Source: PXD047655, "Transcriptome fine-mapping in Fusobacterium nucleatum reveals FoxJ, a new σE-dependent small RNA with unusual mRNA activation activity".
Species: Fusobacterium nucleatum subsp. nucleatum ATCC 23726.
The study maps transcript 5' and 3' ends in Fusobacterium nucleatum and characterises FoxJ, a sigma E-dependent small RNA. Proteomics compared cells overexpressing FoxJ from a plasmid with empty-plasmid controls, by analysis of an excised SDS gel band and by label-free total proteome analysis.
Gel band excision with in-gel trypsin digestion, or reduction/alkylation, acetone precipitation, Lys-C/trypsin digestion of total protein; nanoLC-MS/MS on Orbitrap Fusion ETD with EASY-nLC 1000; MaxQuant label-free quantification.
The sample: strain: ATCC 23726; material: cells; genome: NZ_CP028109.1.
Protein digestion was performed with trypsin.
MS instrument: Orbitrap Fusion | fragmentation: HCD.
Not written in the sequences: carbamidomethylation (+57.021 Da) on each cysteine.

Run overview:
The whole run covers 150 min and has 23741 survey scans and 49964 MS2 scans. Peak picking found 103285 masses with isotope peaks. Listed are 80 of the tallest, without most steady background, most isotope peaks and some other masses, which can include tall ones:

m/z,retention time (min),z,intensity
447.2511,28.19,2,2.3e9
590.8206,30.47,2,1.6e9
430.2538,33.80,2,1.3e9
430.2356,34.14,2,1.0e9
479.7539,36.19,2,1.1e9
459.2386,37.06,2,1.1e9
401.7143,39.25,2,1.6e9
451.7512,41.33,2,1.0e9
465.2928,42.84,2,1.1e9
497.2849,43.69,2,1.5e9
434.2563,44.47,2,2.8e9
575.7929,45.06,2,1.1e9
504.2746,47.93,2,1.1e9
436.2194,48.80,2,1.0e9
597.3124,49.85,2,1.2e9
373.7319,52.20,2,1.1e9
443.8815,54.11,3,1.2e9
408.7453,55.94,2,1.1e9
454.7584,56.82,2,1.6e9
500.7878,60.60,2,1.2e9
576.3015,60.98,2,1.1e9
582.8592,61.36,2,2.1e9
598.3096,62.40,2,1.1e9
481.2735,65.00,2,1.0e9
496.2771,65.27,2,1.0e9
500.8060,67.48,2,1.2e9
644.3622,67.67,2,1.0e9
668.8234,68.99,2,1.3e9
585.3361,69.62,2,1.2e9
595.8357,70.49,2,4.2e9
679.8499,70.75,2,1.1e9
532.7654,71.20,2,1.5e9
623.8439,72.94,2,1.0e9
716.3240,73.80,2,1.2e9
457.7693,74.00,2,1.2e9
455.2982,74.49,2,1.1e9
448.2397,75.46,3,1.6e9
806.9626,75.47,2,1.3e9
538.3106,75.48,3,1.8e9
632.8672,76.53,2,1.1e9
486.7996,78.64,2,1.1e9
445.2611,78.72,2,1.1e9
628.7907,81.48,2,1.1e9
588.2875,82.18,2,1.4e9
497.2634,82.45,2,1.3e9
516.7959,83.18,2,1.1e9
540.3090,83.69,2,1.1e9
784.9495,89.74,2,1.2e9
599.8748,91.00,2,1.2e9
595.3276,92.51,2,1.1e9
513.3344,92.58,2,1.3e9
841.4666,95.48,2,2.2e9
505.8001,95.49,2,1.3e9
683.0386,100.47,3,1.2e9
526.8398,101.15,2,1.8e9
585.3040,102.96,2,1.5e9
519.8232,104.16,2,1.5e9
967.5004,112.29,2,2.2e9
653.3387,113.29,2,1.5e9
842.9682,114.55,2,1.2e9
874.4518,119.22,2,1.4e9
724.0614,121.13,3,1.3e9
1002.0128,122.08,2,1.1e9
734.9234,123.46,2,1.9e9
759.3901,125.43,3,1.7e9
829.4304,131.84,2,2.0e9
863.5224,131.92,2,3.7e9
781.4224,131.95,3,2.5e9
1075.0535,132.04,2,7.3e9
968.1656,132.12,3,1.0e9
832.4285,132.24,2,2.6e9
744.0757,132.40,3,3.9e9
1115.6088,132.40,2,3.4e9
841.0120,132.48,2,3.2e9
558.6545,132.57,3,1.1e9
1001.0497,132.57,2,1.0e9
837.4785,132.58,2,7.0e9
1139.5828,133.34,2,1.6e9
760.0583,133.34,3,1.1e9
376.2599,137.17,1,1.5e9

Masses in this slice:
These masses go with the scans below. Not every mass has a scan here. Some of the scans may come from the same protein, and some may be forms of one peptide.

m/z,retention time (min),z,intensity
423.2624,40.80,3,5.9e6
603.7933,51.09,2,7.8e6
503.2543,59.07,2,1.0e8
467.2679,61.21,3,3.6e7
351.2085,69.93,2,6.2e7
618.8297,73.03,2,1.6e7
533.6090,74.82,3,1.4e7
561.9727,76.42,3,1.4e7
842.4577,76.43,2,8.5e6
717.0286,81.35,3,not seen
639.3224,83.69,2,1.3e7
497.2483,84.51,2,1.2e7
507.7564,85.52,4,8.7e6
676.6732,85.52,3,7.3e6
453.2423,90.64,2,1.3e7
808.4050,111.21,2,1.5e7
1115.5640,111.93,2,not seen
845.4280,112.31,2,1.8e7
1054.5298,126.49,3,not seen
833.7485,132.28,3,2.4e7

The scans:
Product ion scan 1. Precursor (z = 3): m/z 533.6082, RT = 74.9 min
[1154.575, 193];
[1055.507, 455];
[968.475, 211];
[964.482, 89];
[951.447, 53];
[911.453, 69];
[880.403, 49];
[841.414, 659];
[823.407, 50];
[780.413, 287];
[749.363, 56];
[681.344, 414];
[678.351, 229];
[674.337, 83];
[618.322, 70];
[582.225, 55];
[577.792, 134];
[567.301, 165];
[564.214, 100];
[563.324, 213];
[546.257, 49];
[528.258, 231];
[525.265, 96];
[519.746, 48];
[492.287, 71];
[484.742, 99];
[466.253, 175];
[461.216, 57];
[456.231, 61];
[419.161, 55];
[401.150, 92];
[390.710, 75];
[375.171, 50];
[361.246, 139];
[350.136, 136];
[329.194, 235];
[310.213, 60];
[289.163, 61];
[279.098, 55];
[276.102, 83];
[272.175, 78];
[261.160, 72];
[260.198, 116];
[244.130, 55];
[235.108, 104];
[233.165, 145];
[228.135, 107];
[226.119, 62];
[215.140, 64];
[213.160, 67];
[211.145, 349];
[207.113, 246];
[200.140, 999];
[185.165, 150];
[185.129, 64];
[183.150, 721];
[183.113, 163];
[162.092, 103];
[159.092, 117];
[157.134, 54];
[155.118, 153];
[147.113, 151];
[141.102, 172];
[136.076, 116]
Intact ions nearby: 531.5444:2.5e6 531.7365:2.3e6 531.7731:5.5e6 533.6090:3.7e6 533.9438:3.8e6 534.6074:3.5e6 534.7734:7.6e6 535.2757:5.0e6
What it could be:
1) FSPIVSGMVNTHGPR (confidence 99%)
From: tRNA uridine 5-carboxymethylaminomethyl modification enzyme MnmG 1 (mnmG1, Q8RHA1)
Marked peaks: 207.113 = a2 | 226.119 = VSG-H2O internal | 235.108 = b2 | 244.130 = VSG internal | 272.175 = y2 | 276.102 = SGM internal | 310.213 = PIV internal | 329.194 = y3 | 375.171 = VSGM internal | 390.710 = y7++ | 456.231 = y8++ | 466.253 = y4 | 484.742 = y9++ | 519.746 = y10-NH3++ | 528.258 = y10++ | 567.301 = y5 | 577.792 = y11++ | 681.344 = y6 | 780.413 = y7 | 911.453 = y8 | 951.447 = y9-NH3 | 968.475 = y9 | 1055.507 = y10 | 1154.575 = y11

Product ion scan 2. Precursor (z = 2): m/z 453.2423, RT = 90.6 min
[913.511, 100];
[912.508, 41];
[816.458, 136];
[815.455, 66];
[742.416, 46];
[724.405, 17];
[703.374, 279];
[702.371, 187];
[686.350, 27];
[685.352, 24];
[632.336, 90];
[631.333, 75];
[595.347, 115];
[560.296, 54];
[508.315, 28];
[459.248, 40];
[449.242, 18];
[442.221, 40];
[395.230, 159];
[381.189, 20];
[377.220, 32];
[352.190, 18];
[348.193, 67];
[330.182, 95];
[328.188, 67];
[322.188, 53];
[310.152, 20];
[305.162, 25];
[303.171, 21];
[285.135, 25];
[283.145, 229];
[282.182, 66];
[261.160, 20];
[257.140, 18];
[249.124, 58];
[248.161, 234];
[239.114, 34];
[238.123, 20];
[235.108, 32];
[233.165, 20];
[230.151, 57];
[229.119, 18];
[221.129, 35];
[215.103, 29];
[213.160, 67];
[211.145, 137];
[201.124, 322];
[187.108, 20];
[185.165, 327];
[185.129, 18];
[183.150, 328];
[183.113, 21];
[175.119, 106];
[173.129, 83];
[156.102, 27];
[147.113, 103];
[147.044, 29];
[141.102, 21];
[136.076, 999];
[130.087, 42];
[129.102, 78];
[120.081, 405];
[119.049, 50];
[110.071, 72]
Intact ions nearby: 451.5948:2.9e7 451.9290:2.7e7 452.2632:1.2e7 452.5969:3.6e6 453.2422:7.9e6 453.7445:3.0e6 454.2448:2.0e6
What it could be:
1) YFSLFTK (confidence 50%)
2) YFSIFTK (confidence 50%)
From: tRNA uridine 5-carboxymethylaminomethyl modification enzyme MnmG 1 (mnmG1, Q8RHA1)
Marked peaks, taking the likeliest candidate: 120.081 = Imm-F | 129.102 = y1-H2O | 130.087 = y1-NH3 | 136.076 = Imm-Y | 147.113 = y1 | 173.129 = SL-CO internal | 183.113 = SL-H2O internal | 201.124 = SL internal | 221.129 = FT-CO internal | 230.151 = y2-H2O | 233.165 = LF-CO internal | 235.108 = FS internal | 248.161 = y2 | 249.124 = FT internal | 261.160 = LF internal | 283.145 = a2 | 330.182 = FSL-H2O internal | 348.193 = FSL internal | 377.220 = y3-H2O | 395.230 = y3 | 449.242 = SLFT internal | 508.315 = y4 | 595.347 = y5 | 724.405 = y6-H2O | 742.416 = y6

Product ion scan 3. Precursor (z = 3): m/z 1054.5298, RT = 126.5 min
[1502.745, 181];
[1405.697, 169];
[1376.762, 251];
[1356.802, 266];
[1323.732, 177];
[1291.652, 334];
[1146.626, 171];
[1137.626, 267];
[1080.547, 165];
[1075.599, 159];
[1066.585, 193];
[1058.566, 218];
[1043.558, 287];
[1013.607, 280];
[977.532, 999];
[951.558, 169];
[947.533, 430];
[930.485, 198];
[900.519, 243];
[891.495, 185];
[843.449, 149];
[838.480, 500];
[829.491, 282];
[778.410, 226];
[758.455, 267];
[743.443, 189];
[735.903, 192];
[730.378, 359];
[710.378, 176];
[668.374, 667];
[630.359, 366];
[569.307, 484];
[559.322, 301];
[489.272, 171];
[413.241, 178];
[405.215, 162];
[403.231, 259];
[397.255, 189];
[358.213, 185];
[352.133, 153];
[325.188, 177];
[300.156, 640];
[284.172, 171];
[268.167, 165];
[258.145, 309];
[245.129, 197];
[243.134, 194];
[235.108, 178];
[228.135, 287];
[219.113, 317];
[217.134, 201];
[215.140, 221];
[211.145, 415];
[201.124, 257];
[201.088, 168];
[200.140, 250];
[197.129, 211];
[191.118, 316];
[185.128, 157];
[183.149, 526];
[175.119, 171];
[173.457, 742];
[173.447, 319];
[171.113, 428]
What it could be:
1) ISGLFFAGQIN[+0.9840]GTSGYEEAAAQGFIAGVNAAK via the M+1 peak (confidence 55%)
2) ISGLFFAGQINGTSGYEEAAAQGFIAGVNAAK via the M+2 peak (confidence 30%)
3) none of these (confidence 15%)
From: tRNA uridine 5-carboxymethylaminomethyl modification enzyme MnmG 1 (mnmG1, Q8RHA1)
Marked peaks, taking the likeliest candidate: 200.140 = y2-H2O | 201.124 = b2 | 258.145 = b3 | 403.231 = y4 | 559.322 = y6 | 630.359 = y7 | 743.443 = y8 | 947.533 = y10 | 1058.566 = y11-NH3 | 1075.599 = y11 | 1146.626 = y12

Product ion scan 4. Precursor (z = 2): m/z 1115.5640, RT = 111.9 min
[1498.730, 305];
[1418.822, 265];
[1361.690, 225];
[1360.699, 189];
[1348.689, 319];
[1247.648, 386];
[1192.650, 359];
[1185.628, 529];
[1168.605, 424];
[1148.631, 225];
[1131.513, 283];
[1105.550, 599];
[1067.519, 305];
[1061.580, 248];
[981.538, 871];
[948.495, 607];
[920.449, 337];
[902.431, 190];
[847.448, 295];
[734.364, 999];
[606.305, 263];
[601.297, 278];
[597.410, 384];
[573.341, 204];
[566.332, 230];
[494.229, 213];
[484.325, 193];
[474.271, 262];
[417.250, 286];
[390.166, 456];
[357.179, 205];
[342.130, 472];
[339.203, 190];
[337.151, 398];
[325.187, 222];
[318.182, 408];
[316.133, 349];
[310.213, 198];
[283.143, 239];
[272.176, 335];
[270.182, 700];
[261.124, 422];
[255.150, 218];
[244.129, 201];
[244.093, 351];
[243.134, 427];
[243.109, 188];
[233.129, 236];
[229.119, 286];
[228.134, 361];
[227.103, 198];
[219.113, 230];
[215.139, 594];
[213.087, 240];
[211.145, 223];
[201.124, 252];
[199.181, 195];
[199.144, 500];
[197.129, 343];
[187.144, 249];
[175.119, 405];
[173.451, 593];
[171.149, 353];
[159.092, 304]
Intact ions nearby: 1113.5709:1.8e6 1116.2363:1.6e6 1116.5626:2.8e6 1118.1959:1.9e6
What it could be:
1) VVAFVGVGDAAIFGGNYVEAM[+15.9949]K (confidence 90%)
From: Flavodoxin (HMPREF0397_0570, D5RBI5)
Marked peaks: 171.149 = a2 | 199.144 = b2 | 270.182 = b3 | 417.250 = b4 | 494.229 = y4 | 573.341 = b6 | 920.449 = y9-CH4SO | 1067.519 = y10-CH4SO | 1131.513 = y10

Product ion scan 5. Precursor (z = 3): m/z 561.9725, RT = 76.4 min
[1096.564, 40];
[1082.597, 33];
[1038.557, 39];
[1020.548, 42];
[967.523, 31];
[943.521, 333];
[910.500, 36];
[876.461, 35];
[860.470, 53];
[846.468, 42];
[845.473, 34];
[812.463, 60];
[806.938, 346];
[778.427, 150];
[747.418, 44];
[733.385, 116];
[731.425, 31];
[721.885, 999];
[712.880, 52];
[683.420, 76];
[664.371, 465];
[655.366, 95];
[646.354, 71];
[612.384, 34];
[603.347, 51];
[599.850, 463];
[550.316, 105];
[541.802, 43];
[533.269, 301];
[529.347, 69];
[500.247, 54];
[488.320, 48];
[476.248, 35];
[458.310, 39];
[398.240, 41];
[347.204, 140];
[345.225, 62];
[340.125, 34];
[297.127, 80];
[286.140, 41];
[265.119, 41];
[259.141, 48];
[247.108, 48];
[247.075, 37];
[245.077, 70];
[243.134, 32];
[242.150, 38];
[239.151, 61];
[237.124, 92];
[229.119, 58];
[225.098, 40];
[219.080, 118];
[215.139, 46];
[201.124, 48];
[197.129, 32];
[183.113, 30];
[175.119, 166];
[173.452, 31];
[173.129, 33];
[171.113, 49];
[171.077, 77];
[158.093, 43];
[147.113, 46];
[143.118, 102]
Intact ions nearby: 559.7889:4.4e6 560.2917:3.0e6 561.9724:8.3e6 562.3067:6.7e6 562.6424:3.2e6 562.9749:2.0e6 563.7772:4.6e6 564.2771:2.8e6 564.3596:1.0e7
What it could be:
1) AGLDEVRPLSIGEATR (confidence 99%)
From: tRNA uridine 5-carboxymethylaminomethyl modification enzyme MnmG 1 (mnmG1, Q8RHA1)
Marked peaks: 143.118 = GL-CO internal | 158.093 = y1-NH3 | 171.113 = GL internal | 173.129 = LS-CO internal | 175.119 = y1 | 183.113 = LS-H2O internal | 201.124 = LS internal | 229.119 = LD internal | 242.150 = b3 | 245.077 = DE internal | 259.141 = y2-NH3 | 286.140 = GLD internal | 347.204 = y3 | 476.248 = y4 | 500.247 = DEVR internal | 533.269 = y5 | 541.802 = y10-NH3++ | 550.316 = y10++ | 599.850 = y11++ | 646.354 = y6 | 655.366 = y12-H2O++ | 664.371 = y12++ | 712.880 = y13-H2O++ | 721.885 = y13++ | 733.385 = y7 | 778.427 = y14++ | 806.938 = y15++ | 846.468 = y8 | 943.521 = y9 | 1020.548 = b10-H2O | 1038.557 = b10 | 1082.597 = y10-NH3

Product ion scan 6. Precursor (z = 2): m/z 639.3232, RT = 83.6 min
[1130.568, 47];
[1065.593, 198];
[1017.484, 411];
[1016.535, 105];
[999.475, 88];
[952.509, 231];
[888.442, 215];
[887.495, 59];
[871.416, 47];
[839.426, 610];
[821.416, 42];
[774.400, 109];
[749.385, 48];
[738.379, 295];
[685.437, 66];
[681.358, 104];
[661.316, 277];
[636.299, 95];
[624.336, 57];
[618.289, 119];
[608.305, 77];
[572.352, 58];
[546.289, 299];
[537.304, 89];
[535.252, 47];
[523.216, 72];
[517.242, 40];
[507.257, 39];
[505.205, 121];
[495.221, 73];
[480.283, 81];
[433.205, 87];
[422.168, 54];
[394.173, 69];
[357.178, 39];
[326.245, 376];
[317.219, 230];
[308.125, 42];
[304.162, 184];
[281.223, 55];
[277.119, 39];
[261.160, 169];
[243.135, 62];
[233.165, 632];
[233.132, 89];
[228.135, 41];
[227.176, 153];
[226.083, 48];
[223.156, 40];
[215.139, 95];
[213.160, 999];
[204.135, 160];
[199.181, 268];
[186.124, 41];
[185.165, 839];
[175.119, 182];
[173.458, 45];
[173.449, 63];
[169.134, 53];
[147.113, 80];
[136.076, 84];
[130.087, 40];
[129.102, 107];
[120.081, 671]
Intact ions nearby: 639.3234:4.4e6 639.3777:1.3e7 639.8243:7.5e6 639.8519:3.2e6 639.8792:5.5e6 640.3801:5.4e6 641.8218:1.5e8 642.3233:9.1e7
What it could be:
1) FLENLDIEER (confidence 99%)
From: a variant or close relative of tRNA uridine 5-carboxymethylaminomethyl modification enzyme MnmG 1 (mnmG1, Q8RHA1)
Marked peaks: 120.081 = Imm-F | 175.119 = y1 | 233.165 = a2 | 261.160 = b2 | 304.162 = y2 | 357.178 = LEN internal | 433.205 = y3 | 546.289 = y4 | 661.316 = y5 | 774.400 = y6 | 871.416 = y7-NH3 | 888.442 = y7 | 999.475 = y8-H2O | 1017.484 = y8 | 1130.568 = y9
Probably co-isolated: VILITGGSGYLGK, charge 2, m/z 639.38; its peaks: 147.113 = y1 | 204.135 = y2 | 213.160 = b2 | 317.219 = y3 | 326.245 = b3 | 480.283 = y4 | 537.304 = y5 | 624.336 = y6 | 681.358 = y7 | 738.379 = y8 | 839.426 = y9 | 952.509 = y10 | 1065.593 = y11

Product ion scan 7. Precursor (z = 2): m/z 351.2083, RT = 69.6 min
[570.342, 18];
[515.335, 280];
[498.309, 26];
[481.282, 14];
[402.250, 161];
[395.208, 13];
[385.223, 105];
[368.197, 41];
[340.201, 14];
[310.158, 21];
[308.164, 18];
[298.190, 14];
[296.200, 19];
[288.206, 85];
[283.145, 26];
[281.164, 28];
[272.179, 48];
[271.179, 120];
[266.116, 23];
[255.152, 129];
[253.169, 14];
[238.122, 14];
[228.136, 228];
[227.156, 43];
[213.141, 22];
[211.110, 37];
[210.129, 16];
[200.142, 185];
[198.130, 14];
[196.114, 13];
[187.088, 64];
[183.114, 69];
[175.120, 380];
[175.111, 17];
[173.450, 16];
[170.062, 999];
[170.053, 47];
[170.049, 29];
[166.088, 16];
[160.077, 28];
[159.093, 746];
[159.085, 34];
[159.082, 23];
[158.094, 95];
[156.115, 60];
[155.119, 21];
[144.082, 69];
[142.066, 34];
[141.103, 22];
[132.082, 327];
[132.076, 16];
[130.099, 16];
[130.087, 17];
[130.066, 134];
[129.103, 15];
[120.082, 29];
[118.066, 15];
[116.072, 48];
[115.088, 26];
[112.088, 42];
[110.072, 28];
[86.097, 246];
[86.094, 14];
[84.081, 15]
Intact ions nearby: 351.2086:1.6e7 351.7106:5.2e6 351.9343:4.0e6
What it could be: no peptide assigned

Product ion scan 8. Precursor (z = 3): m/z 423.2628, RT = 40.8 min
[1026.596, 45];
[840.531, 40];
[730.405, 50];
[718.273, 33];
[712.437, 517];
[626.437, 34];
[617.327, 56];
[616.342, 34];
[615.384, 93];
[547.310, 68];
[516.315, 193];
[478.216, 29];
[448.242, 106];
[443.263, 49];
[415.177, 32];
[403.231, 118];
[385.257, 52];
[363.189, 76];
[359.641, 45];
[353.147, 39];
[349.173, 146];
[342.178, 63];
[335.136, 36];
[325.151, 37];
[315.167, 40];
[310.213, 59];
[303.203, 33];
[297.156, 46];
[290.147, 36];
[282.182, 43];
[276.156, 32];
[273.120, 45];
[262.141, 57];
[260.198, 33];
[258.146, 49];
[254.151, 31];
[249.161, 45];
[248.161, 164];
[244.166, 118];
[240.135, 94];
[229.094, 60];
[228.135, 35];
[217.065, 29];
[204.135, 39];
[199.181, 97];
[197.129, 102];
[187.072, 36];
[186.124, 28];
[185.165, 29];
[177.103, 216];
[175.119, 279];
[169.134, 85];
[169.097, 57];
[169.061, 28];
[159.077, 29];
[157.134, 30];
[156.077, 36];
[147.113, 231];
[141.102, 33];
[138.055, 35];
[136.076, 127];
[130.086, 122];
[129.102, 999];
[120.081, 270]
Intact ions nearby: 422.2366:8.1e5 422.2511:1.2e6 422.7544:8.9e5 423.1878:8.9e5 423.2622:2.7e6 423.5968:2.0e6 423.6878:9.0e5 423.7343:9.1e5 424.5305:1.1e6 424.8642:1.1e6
What it could be:
1) IKGEKPVIIDR (confidence 99%)
From: tRNA uridine 5-carboxymethylaminomethyl modification enzyme MnmG 1 (mnmG1, Q8RHA1)
Marked peaks: 141.102 = b3-H2O++ | 175.119 = y1 | 273.120 = y2-NH3 | 282.182 = b3-NH3 | 290.147 = y2 | 297.156 = KGE-H2O internal | 310.213 = PVI internal | 315.167 = KGE internal | 403.231 = y3 | 443.263 = KGEK internal | 516.315 = y4 | 615.384 = y5 | 712.437 = y6 | 840.531 = y7 | 1026.596 = y9

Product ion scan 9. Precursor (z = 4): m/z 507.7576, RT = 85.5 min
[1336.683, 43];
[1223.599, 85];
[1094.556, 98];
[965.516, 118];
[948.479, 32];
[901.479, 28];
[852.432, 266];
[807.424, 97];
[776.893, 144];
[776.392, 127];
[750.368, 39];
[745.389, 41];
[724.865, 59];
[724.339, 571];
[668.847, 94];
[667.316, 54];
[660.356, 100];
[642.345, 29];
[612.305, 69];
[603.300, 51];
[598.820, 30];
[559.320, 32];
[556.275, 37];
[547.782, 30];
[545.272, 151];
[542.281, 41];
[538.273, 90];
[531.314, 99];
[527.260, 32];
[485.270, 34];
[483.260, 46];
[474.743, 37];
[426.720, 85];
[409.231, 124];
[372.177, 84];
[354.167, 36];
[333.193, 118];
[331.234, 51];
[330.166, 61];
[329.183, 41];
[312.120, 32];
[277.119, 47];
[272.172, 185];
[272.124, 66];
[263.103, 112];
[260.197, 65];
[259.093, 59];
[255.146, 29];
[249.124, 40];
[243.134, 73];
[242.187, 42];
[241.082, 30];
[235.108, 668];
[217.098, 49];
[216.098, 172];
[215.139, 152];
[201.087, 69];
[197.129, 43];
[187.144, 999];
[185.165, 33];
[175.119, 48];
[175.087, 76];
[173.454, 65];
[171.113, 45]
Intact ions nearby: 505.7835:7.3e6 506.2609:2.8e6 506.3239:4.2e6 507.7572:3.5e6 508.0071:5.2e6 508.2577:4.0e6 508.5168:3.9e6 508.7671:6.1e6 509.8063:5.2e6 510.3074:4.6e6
What it could be:
1) TIDFSQLEELKGEEHPR (confidence 99%)
From: tRNA uridine 5-carboxymethylaminomethyl modification enzyme MnmG 1 (mnmG1, Q8RHA1)
Marked peaks: 175.119 = y1 | 187.144 = a2 | 197.129 = b2-H2O | 215.139 = b2 | 216.098 = SQ internal | 217.098 = FS-H2O internal | 235.108 = FS internal | 241.082 = EE-H2O internal | 242.187 = LK internal | 243.134 = LE internal | 255.146 = y2-NH3 | 259.093 = EE internal | 263.103 = DF internal | 272.172 = y2 | 329.183 = SQL internal | 330.166 = b3 | 354.167 = LEE-H2O internal | 372.177 = LEE internal | 409.231 = y3 | 426.720 = y7++ | 483.260 = y8++ | 538.273 = y4 | 547.782 = y9++ | 603.300 = y10-H2O++ | 612.305 = y10++ | 667.316 = y5 | 668.847 = y11++ | 724.339 = y6 | 776.392 = y13++ | 776.893 = y13++ iso1 | 852.432 = y7 | 965.516 = y8 | 1094.556 = y9 | 1223.599 = y10 | 1336.683 = y11

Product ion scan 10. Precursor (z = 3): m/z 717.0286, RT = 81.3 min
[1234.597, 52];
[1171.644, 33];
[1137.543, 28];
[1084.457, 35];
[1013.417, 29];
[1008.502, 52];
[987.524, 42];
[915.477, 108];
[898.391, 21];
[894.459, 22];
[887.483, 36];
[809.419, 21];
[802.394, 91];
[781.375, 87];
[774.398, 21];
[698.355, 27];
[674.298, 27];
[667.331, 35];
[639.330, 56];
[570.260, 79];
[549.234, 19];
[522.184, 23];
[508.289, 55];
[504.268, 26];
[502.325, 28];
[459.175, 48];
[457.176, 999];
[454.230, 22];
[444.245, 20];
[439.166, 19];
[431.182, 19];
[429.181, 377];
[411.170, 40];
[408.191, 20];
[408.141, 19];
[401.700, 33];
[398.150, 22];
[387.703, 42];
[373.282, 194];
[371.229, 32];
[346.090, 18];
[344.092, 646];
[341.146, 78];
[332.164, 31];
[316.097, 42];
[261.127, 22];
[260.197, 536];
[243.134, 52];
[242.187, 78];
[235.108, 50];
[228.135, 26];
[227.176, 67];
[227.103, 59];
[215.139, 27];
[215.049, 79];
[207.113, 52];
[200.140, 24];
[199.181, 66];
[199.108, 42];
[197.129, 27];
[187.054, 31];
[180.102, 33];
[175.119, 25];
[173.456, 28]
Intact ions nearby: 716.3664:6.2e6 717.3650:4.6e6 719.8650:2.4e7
What it could be:
1) KLEHMYIPENINYDEIK (confidence 99%)
From: tRNA uridine 5-carboxymethylaminomethyl modification enzyme MnmG 1 (mnmG1, Q8RHA1)
Marked peaks: 242.187 = b2 | 260.197 = y2 | 341.146 = PEN internal | 371.229 = b3 | 398.150 = EHM internal | 401.700 = b6++ | 408.141 = YDE internal | 454.230 = IPEN internal | 504.268 = y4 | 508.289 = b4 | 522.184 = NYDE internal | 639.330 = b5 | 667.331 = y5 | 774.398 = a6 | 781.375 = y6 | 802.394 = b6 | 887.483 = a7 | 894.459 = y7 | 915.477 = b7 | 1008.502 = y8 | 1137.543 = y9 | 1234.597 = y10

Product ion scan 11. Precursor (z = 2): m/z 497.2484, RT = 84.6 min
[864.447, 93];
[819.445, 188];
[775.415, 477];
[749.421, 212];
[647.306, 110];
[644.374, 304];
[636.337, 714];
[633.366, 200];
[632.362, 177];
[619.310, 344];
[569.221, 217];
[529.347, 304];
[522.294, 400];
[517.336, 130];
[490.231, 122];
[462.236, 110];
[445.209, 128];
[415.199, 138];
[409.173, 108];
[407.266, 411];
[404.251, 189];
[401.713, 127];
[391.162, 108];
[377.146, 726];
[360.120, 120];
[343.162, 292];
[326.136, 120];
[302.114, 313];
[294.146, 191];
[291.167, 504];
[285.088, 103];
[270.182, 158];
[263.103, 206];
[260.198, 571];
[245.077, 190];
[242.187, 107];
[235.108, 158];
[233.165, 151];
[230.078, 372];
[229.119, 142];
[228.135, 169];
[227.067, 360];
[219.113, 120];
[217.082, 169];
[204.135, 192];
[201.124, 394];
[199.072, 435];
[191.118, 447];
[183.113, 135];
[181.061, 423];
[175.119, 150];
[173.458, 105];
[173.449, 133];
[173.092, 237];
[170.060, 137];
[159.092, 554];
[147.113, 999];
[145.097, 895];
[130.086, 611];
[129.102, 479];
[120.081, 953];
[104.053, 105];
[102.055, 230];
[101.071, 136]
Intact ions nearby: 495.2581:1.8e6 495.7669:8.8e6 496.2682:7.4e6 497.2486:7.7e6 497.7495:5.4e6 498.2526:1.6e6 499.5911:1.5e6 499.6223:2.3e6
What it could be:
1) EDLNDFLK (confidence 99%)
From: Uncharacterized protein (HMPREF0397_1134, D5RD49)
Marked peaks: 102.055 = a1 | 120.081 = Imm-F | 129.102 = y1-H2O | 130.086 = y1-NH3 | 147.113 = y1 | 217.082 = a2 | 227.067 = b2-H2O | 242.187 = y2-H2O | 245.077 = b2 | 260.198 = y2 | 343.162 = DLN internal | 377.146 = NDF internal | 407.266 = y3 | 490.231 = LNDF internal | 522.294 = y4 | 569.221 = b5-H2O | 619.310 = y5-NH3 | 636.337 = y5 | 749.421 = y6 | 864.447 = y7

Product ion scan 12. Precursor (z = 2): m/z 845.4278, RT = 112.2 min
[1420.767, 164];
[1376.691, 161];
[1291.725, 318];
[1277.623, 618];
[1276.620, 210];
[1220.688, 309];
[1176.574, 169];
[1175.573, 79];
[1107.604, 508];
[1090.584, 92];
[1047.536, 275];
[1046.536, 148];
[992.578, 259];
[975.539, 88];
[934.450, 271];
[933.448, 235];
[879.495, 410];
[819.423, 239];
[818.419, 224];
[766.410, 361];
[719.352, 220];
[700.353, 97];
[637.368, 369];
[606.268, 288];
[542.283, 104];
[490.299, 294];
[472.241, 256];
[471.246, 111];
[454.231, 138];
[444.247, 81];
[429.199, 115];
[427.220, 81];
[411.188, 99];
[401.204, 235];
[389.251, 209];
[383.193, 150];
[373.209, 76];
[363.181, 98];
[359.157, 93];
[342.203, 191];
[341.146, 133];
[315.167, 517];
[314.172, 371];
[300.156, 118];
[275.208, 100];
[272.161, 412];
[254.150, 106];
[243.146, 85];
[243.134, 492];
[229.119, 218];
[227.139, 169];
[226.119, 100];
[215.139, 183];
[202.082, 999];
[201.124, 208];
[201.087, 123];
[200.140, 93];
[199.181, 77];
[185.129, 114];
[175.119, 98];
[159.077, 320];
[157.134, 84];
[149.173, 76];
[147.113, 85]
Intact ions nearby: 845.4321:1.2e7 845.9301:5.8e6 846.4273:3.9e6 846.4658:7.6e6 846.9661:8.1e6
What it could be:
1) SNLVTEIDVLGGEMGR (confidence 99%)
From: tRNA uridine 5-carboxymethylaminomethyl modification enzyme MnmG 1 (mnmG1, Q8RHA1)
Marked peaks: 175.119 = y1 | 202.082 = b2 | 315.167 = b3 | 363.181 = y3 | 401.204 = y8-NH3++ | 606.268 = y6 | 719.352 = y7 | 818.419 = y8 | 933.448 = y9 | 934.450 = y9 iso1 | 1046.536 = y10 | 1175.573 = y11 | 1276.620 = y12

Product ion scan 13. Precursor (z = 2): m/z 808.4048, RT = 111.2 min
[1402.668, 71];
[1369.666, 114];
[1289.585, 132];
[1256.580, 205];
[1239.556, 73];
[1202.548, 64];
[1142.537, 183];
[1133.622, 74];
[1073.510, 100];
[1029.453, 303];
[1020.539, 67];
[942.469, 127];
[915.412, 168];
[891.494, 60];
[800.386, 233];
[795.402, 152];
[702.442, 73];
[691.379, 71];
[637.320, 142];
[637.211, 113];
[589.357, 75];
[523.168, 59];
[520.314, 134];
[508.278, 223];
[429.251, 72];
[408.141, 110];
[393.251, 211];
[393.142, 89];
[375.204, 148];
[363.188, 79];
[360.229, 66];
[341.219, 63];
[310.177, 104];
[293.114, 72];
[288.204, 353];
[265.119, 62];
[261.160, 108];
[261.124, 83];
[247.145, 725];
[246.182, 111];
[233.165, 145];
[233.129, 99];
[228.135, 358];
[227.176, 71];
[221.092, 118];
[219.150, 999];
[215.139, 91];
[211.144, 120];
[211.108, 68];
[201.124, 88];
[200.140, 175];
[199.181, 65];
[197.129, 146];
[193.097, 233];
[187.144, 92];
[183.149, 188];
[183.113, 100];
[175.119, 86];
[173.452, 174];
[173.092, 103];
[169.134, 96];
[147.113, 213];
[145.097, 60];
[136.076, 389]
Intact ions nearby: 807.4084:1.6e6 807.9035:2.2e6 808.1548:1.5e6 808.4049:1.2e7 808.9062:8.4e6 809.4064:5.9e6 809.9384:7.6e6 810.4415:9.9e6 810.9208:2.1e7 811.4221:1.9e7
What it could be:
1) VFLNLNDYEDFVK (confidence 99%)
From: tRNA uridine 5-carboxymethylaminomethyl modification enzyme MnmG 1 (mnmG1, Q8RHA1)
Marked peaks: 136.076 = Imm-Y | 147.113 = y1 | 200.140 = LN-CO internal | 219.150 = a2 | 228.135 = LN internal | 233.165 = FL-CO internal | 246.182 = y2 | 247.145 = b2 | 261.160 = FL internal | 265.119 = YE-CO internal | 293.114 = YE internal | 341.219 = LNL internal | 360.229 = b3 | 375.204 = FLN internal | 393.142 = NDY internal | 393.251 = y3 | 408.141 = DYE internal | 508.278 = y4 | 523.168 = DYED internal | 637.320 = y5 | 800.386 = y6 | 915.412 = y7 | 1029.453 = y8 | 1142.537 = y9 | 1239.556 = y10-NH3 | 1256.580 = y10 | 1369.666 = y11

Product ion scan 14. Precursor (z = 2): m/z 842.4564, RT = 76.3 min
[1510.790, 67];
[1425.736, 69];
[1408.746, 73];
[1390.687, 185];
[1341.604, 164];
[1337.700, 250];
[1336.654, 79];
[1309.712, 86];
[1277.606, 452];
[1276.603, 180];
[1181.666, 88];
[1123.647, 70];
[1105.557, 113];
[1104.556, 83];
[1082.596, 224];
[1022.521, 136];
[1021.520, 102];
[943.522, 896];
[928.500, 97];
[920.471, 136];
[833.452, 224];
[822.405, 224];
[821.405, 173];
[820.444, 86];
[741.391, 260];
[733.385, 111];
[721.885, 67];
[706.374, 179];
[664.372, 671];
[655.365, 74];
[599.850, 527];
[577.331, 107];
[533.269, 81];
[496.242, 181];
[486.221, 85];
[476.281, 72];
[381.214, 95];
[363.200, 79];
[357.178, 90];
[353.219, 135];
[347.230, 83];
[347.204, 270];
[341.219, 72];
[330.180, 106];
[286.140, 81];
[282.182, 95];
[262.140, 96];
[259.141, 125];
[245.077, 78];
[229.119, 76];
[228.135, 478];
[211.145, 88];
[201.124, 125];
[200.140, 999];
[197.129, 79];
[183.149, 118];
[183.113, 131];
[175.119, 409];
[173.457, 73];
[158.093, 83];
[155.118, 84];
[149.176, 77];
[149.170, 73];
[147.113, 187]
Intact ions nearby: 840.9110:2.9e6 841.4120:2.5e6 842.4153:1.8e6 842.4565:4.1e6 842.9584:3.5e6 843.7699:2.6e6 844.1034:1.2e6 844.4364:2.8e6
The same neutral mass as scan 5, at another charge and at about the same time. Recurring here: scan 5's y1, y3, y5, y7, y9, y11++, y12++ and y13++.
What it could be:
1) AGLDEVRPLSIGEATR (confidence 99%)
From: tRNA uridine 5-carboxymethylaminomethyl modification enzyme MnmG 1 (mnmG1, Q8RHA1)
Marked peaks: 158.093 = y1-NH3 | 175.119 = y1 | 183.113 = LS-H2O internal | 183.149 = PL-CO internal | 201.124 = LS internal | 211.145 = PL internal | 229.119 = LD internal | 245.077 = DE internal | 259.141 = y2-NH3 | 286.140 = GLD internal | 330.180 = y3-NH3 | 347.204 = y3 | 357.178 = b4 | 486.221 = b5 | 533.269 = y5 | 599.850 = y11++ | 655.365 = y12-H2O++ | 664.372 = y12++ | 721.885 = y13++ | 733.385 = y7 | 741.391 = b7 | 833.452 = precursor-H2O++ | 943.522 = y9 | 1082.596 = y10-NH3 | 1181.666 = y11-NH3 | 1309.712 = a13 | 1337.700 = b13 | 1408.746 = b14 | 1425.736 = y13-NH3
Probably co-isolated: NIIGDM[+15.9949]TVDETLTSR, charge 2, m/z 840.91; its peaks: 228.135 = b2 | 341.219 = b3 | 363.200 = y3 | 476.281 = y4 | 577.331 = y5 | 706.374 = y6 | 821.405 = y7 | 920.471 = y8 | 1021.520 = y9

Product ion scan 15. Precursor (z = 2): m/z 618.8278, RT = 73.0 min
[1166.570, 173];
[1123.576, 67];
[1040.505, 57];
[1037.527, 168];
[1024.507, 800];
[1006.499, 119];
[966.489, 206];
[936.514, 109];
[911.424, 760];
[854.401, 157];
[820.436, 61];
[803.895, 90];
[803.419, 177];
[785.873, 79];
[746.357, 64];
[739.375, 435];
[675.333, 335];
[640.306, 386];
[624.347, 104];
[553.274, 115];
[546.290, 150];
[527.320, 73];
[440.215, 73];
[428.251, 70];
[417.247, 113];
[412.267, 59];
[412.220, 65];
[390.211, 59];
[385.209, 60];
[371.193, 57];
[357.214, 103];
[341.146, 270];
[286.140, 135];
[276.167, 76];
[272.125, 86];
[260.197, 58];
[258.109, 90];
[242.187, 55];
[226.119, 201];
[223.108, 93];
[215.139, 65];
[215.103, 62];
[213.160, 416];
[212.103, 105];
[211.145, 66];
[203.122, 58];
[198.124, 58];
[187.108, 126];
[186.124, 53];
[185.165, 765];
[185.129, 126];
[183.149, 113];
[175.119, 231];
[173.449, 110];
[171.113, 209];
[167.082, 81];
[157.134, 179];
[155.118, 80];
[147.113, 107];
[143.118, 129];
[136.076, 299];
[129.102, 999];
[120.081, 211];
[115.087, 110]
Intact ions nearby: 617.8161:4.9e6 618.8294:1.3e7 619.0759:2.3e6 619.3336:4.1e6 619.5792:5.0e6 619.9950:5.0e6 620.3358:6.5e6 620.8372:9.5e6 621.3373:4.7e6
What it could be:
1) IVIGDVSYSAGR (confidence 90%)
From: tRNA uridine 5-carboxymethylaminomethyl modification enzyme MnmG 1 (mnmG1, Q8RHA1)
Marked peaks: 136.076 = Imm-Y | 143.118 = IG-CO internal | 171.113 = IG internal | 175.119 = y1 | 185.165 = a2 | 187.108 = VS internal | 213.160 = b2 | 215.103 = DV internal | 272.125 = GDV internal | 286.140 = IGD internal | 385.209 = VIGD internal | 390.211 = y4 | 553.274 = y5 | 640.306 = y6 | 739.375 = y7 | 854.401 = y8 | 911.424 = y9 | 1006.499 = y10-H2O | 1024.507 = y10 | 1123.576 = y11

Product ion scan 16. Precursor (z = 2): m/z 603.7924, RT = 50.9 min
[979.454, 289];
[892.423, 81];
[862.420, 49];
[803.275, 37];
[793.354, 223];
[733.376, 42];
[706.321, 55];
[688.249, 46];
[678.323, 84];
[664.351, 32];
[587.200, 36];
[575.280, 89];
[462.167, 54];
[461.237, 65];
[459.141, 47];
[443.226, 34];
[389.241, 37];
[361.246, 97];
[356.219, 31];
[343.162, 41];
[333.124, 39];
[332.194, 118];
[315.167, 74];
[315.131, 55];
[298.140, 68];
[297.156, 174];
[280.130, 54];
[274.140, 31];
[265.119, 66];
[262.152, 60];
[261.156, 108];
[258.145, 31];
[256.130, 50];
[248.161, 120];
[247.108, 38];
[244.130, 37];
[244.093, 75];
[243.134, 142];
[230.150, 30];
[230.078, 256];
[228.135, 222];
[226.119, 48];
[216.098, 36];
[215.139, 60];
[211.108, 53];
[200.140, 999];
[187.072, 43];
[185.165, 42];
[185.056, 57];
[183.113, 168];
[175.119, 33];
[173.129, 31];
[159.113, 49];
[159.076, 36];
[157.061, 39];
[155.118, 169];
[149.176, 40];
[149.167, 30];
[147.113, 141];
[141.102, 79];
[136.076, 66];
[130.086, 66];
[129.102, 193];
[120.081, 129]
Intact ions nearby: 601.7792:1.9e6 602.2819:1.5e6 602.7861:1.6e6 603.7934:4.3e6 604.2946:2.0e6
What it could be:
1) NISVSMNEANK (confidence 99%)
From: tRNA uridine 5-carboxymethylaminomethyl modification enzyme MnmG 1 (mnmG1, Q8RHA1)
Marked peaks: 129.102 = y1-H2O | 130.086 = y1-NH3 | 147.113 = y1 | 200.140 = a2 | 211.108 = b2-NH3 | 216.098 = NE-CO internal | 228.135 = b2 | 244.093 = NE internal | 244.130 = y2-NH3 | 256.130 = SVS-H2O internal | 261.156 = y2 | 274.140 = SVS internal | 297.156 = b3-H2O | 298.140 = b3-NH3 | 315.131 = NEA internal | 315.167 = b3 | 332.194 = y3 | 333.124 = SMN internal | 443.226 = y4-H2O | 461.237 = y4 | 462.167 = SMNE internal | 575.280 = y5 | 706.321 = y6 | 793.354 = y7 | 892.423 = y8 | 979.454 = y9

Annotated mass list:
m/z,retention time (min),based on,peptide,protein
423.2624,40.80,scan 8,IKGEKPVIIDR,mnmG1
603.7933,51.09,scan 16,NISVSMNEANK,mnmG1
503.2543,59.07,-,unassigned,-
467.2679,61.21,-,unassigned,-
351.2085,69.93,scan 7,unassigned,-
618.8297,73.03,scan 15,IVIGDVSYSAGR,mnmG1
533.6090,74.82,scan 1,FSPIVSGMVNTHGPR,mnmG1
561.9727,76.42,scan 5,AGLDEVRPLSIGEATR,mnmG1
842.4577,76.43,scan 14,AGLDEVRPLSIGEATR,mnmG1
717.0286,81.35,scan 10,KLEHMYIPENINYDEIK,mnmG1
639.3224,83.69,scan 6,FLENLDIEER,a variant or close relative of mnmG1
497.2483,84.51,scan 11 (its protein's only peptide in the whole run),EDLNDFLK,Uncharacterized protein (D5RD49) (rests on one peptide)
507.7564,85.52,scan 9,TIDFSQLEELKGEEHPR,mnmG1
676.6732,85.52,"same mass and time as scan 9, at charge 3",TIDFSQLEELKGEEHPR,mnmG1
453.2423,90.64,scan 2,YFSLFTK (I or L uncertain),mnmG1
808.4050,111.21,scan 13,VFLNLNDYEDFVK,mnmG1
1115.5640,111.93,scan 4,VVAFVGVGDAAIFGGNYVEAM[+15.9949]K,Flavodoxin (D5RBI5)
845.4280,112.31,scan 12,SNLVTEIDVLGGEMGR,mnmG1
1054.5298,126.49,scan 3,ISGLFFAGQIN[+0.9840]GTSGYEEAAAQGFIAGVNAAK via the M+1 peak (uncertain),mnmG1
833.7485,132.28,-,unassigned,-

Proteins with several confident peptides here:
- Scans 1, 2, 3, 5, 6, 8, 9, 10, 12, 13, 14, 15 and 16: 12 peptides of tRNA uridine 5-carboxymethylaminomethyl modification enzyme MnmG 1 (mnmG1, Q8RHA1) or of its close relatives.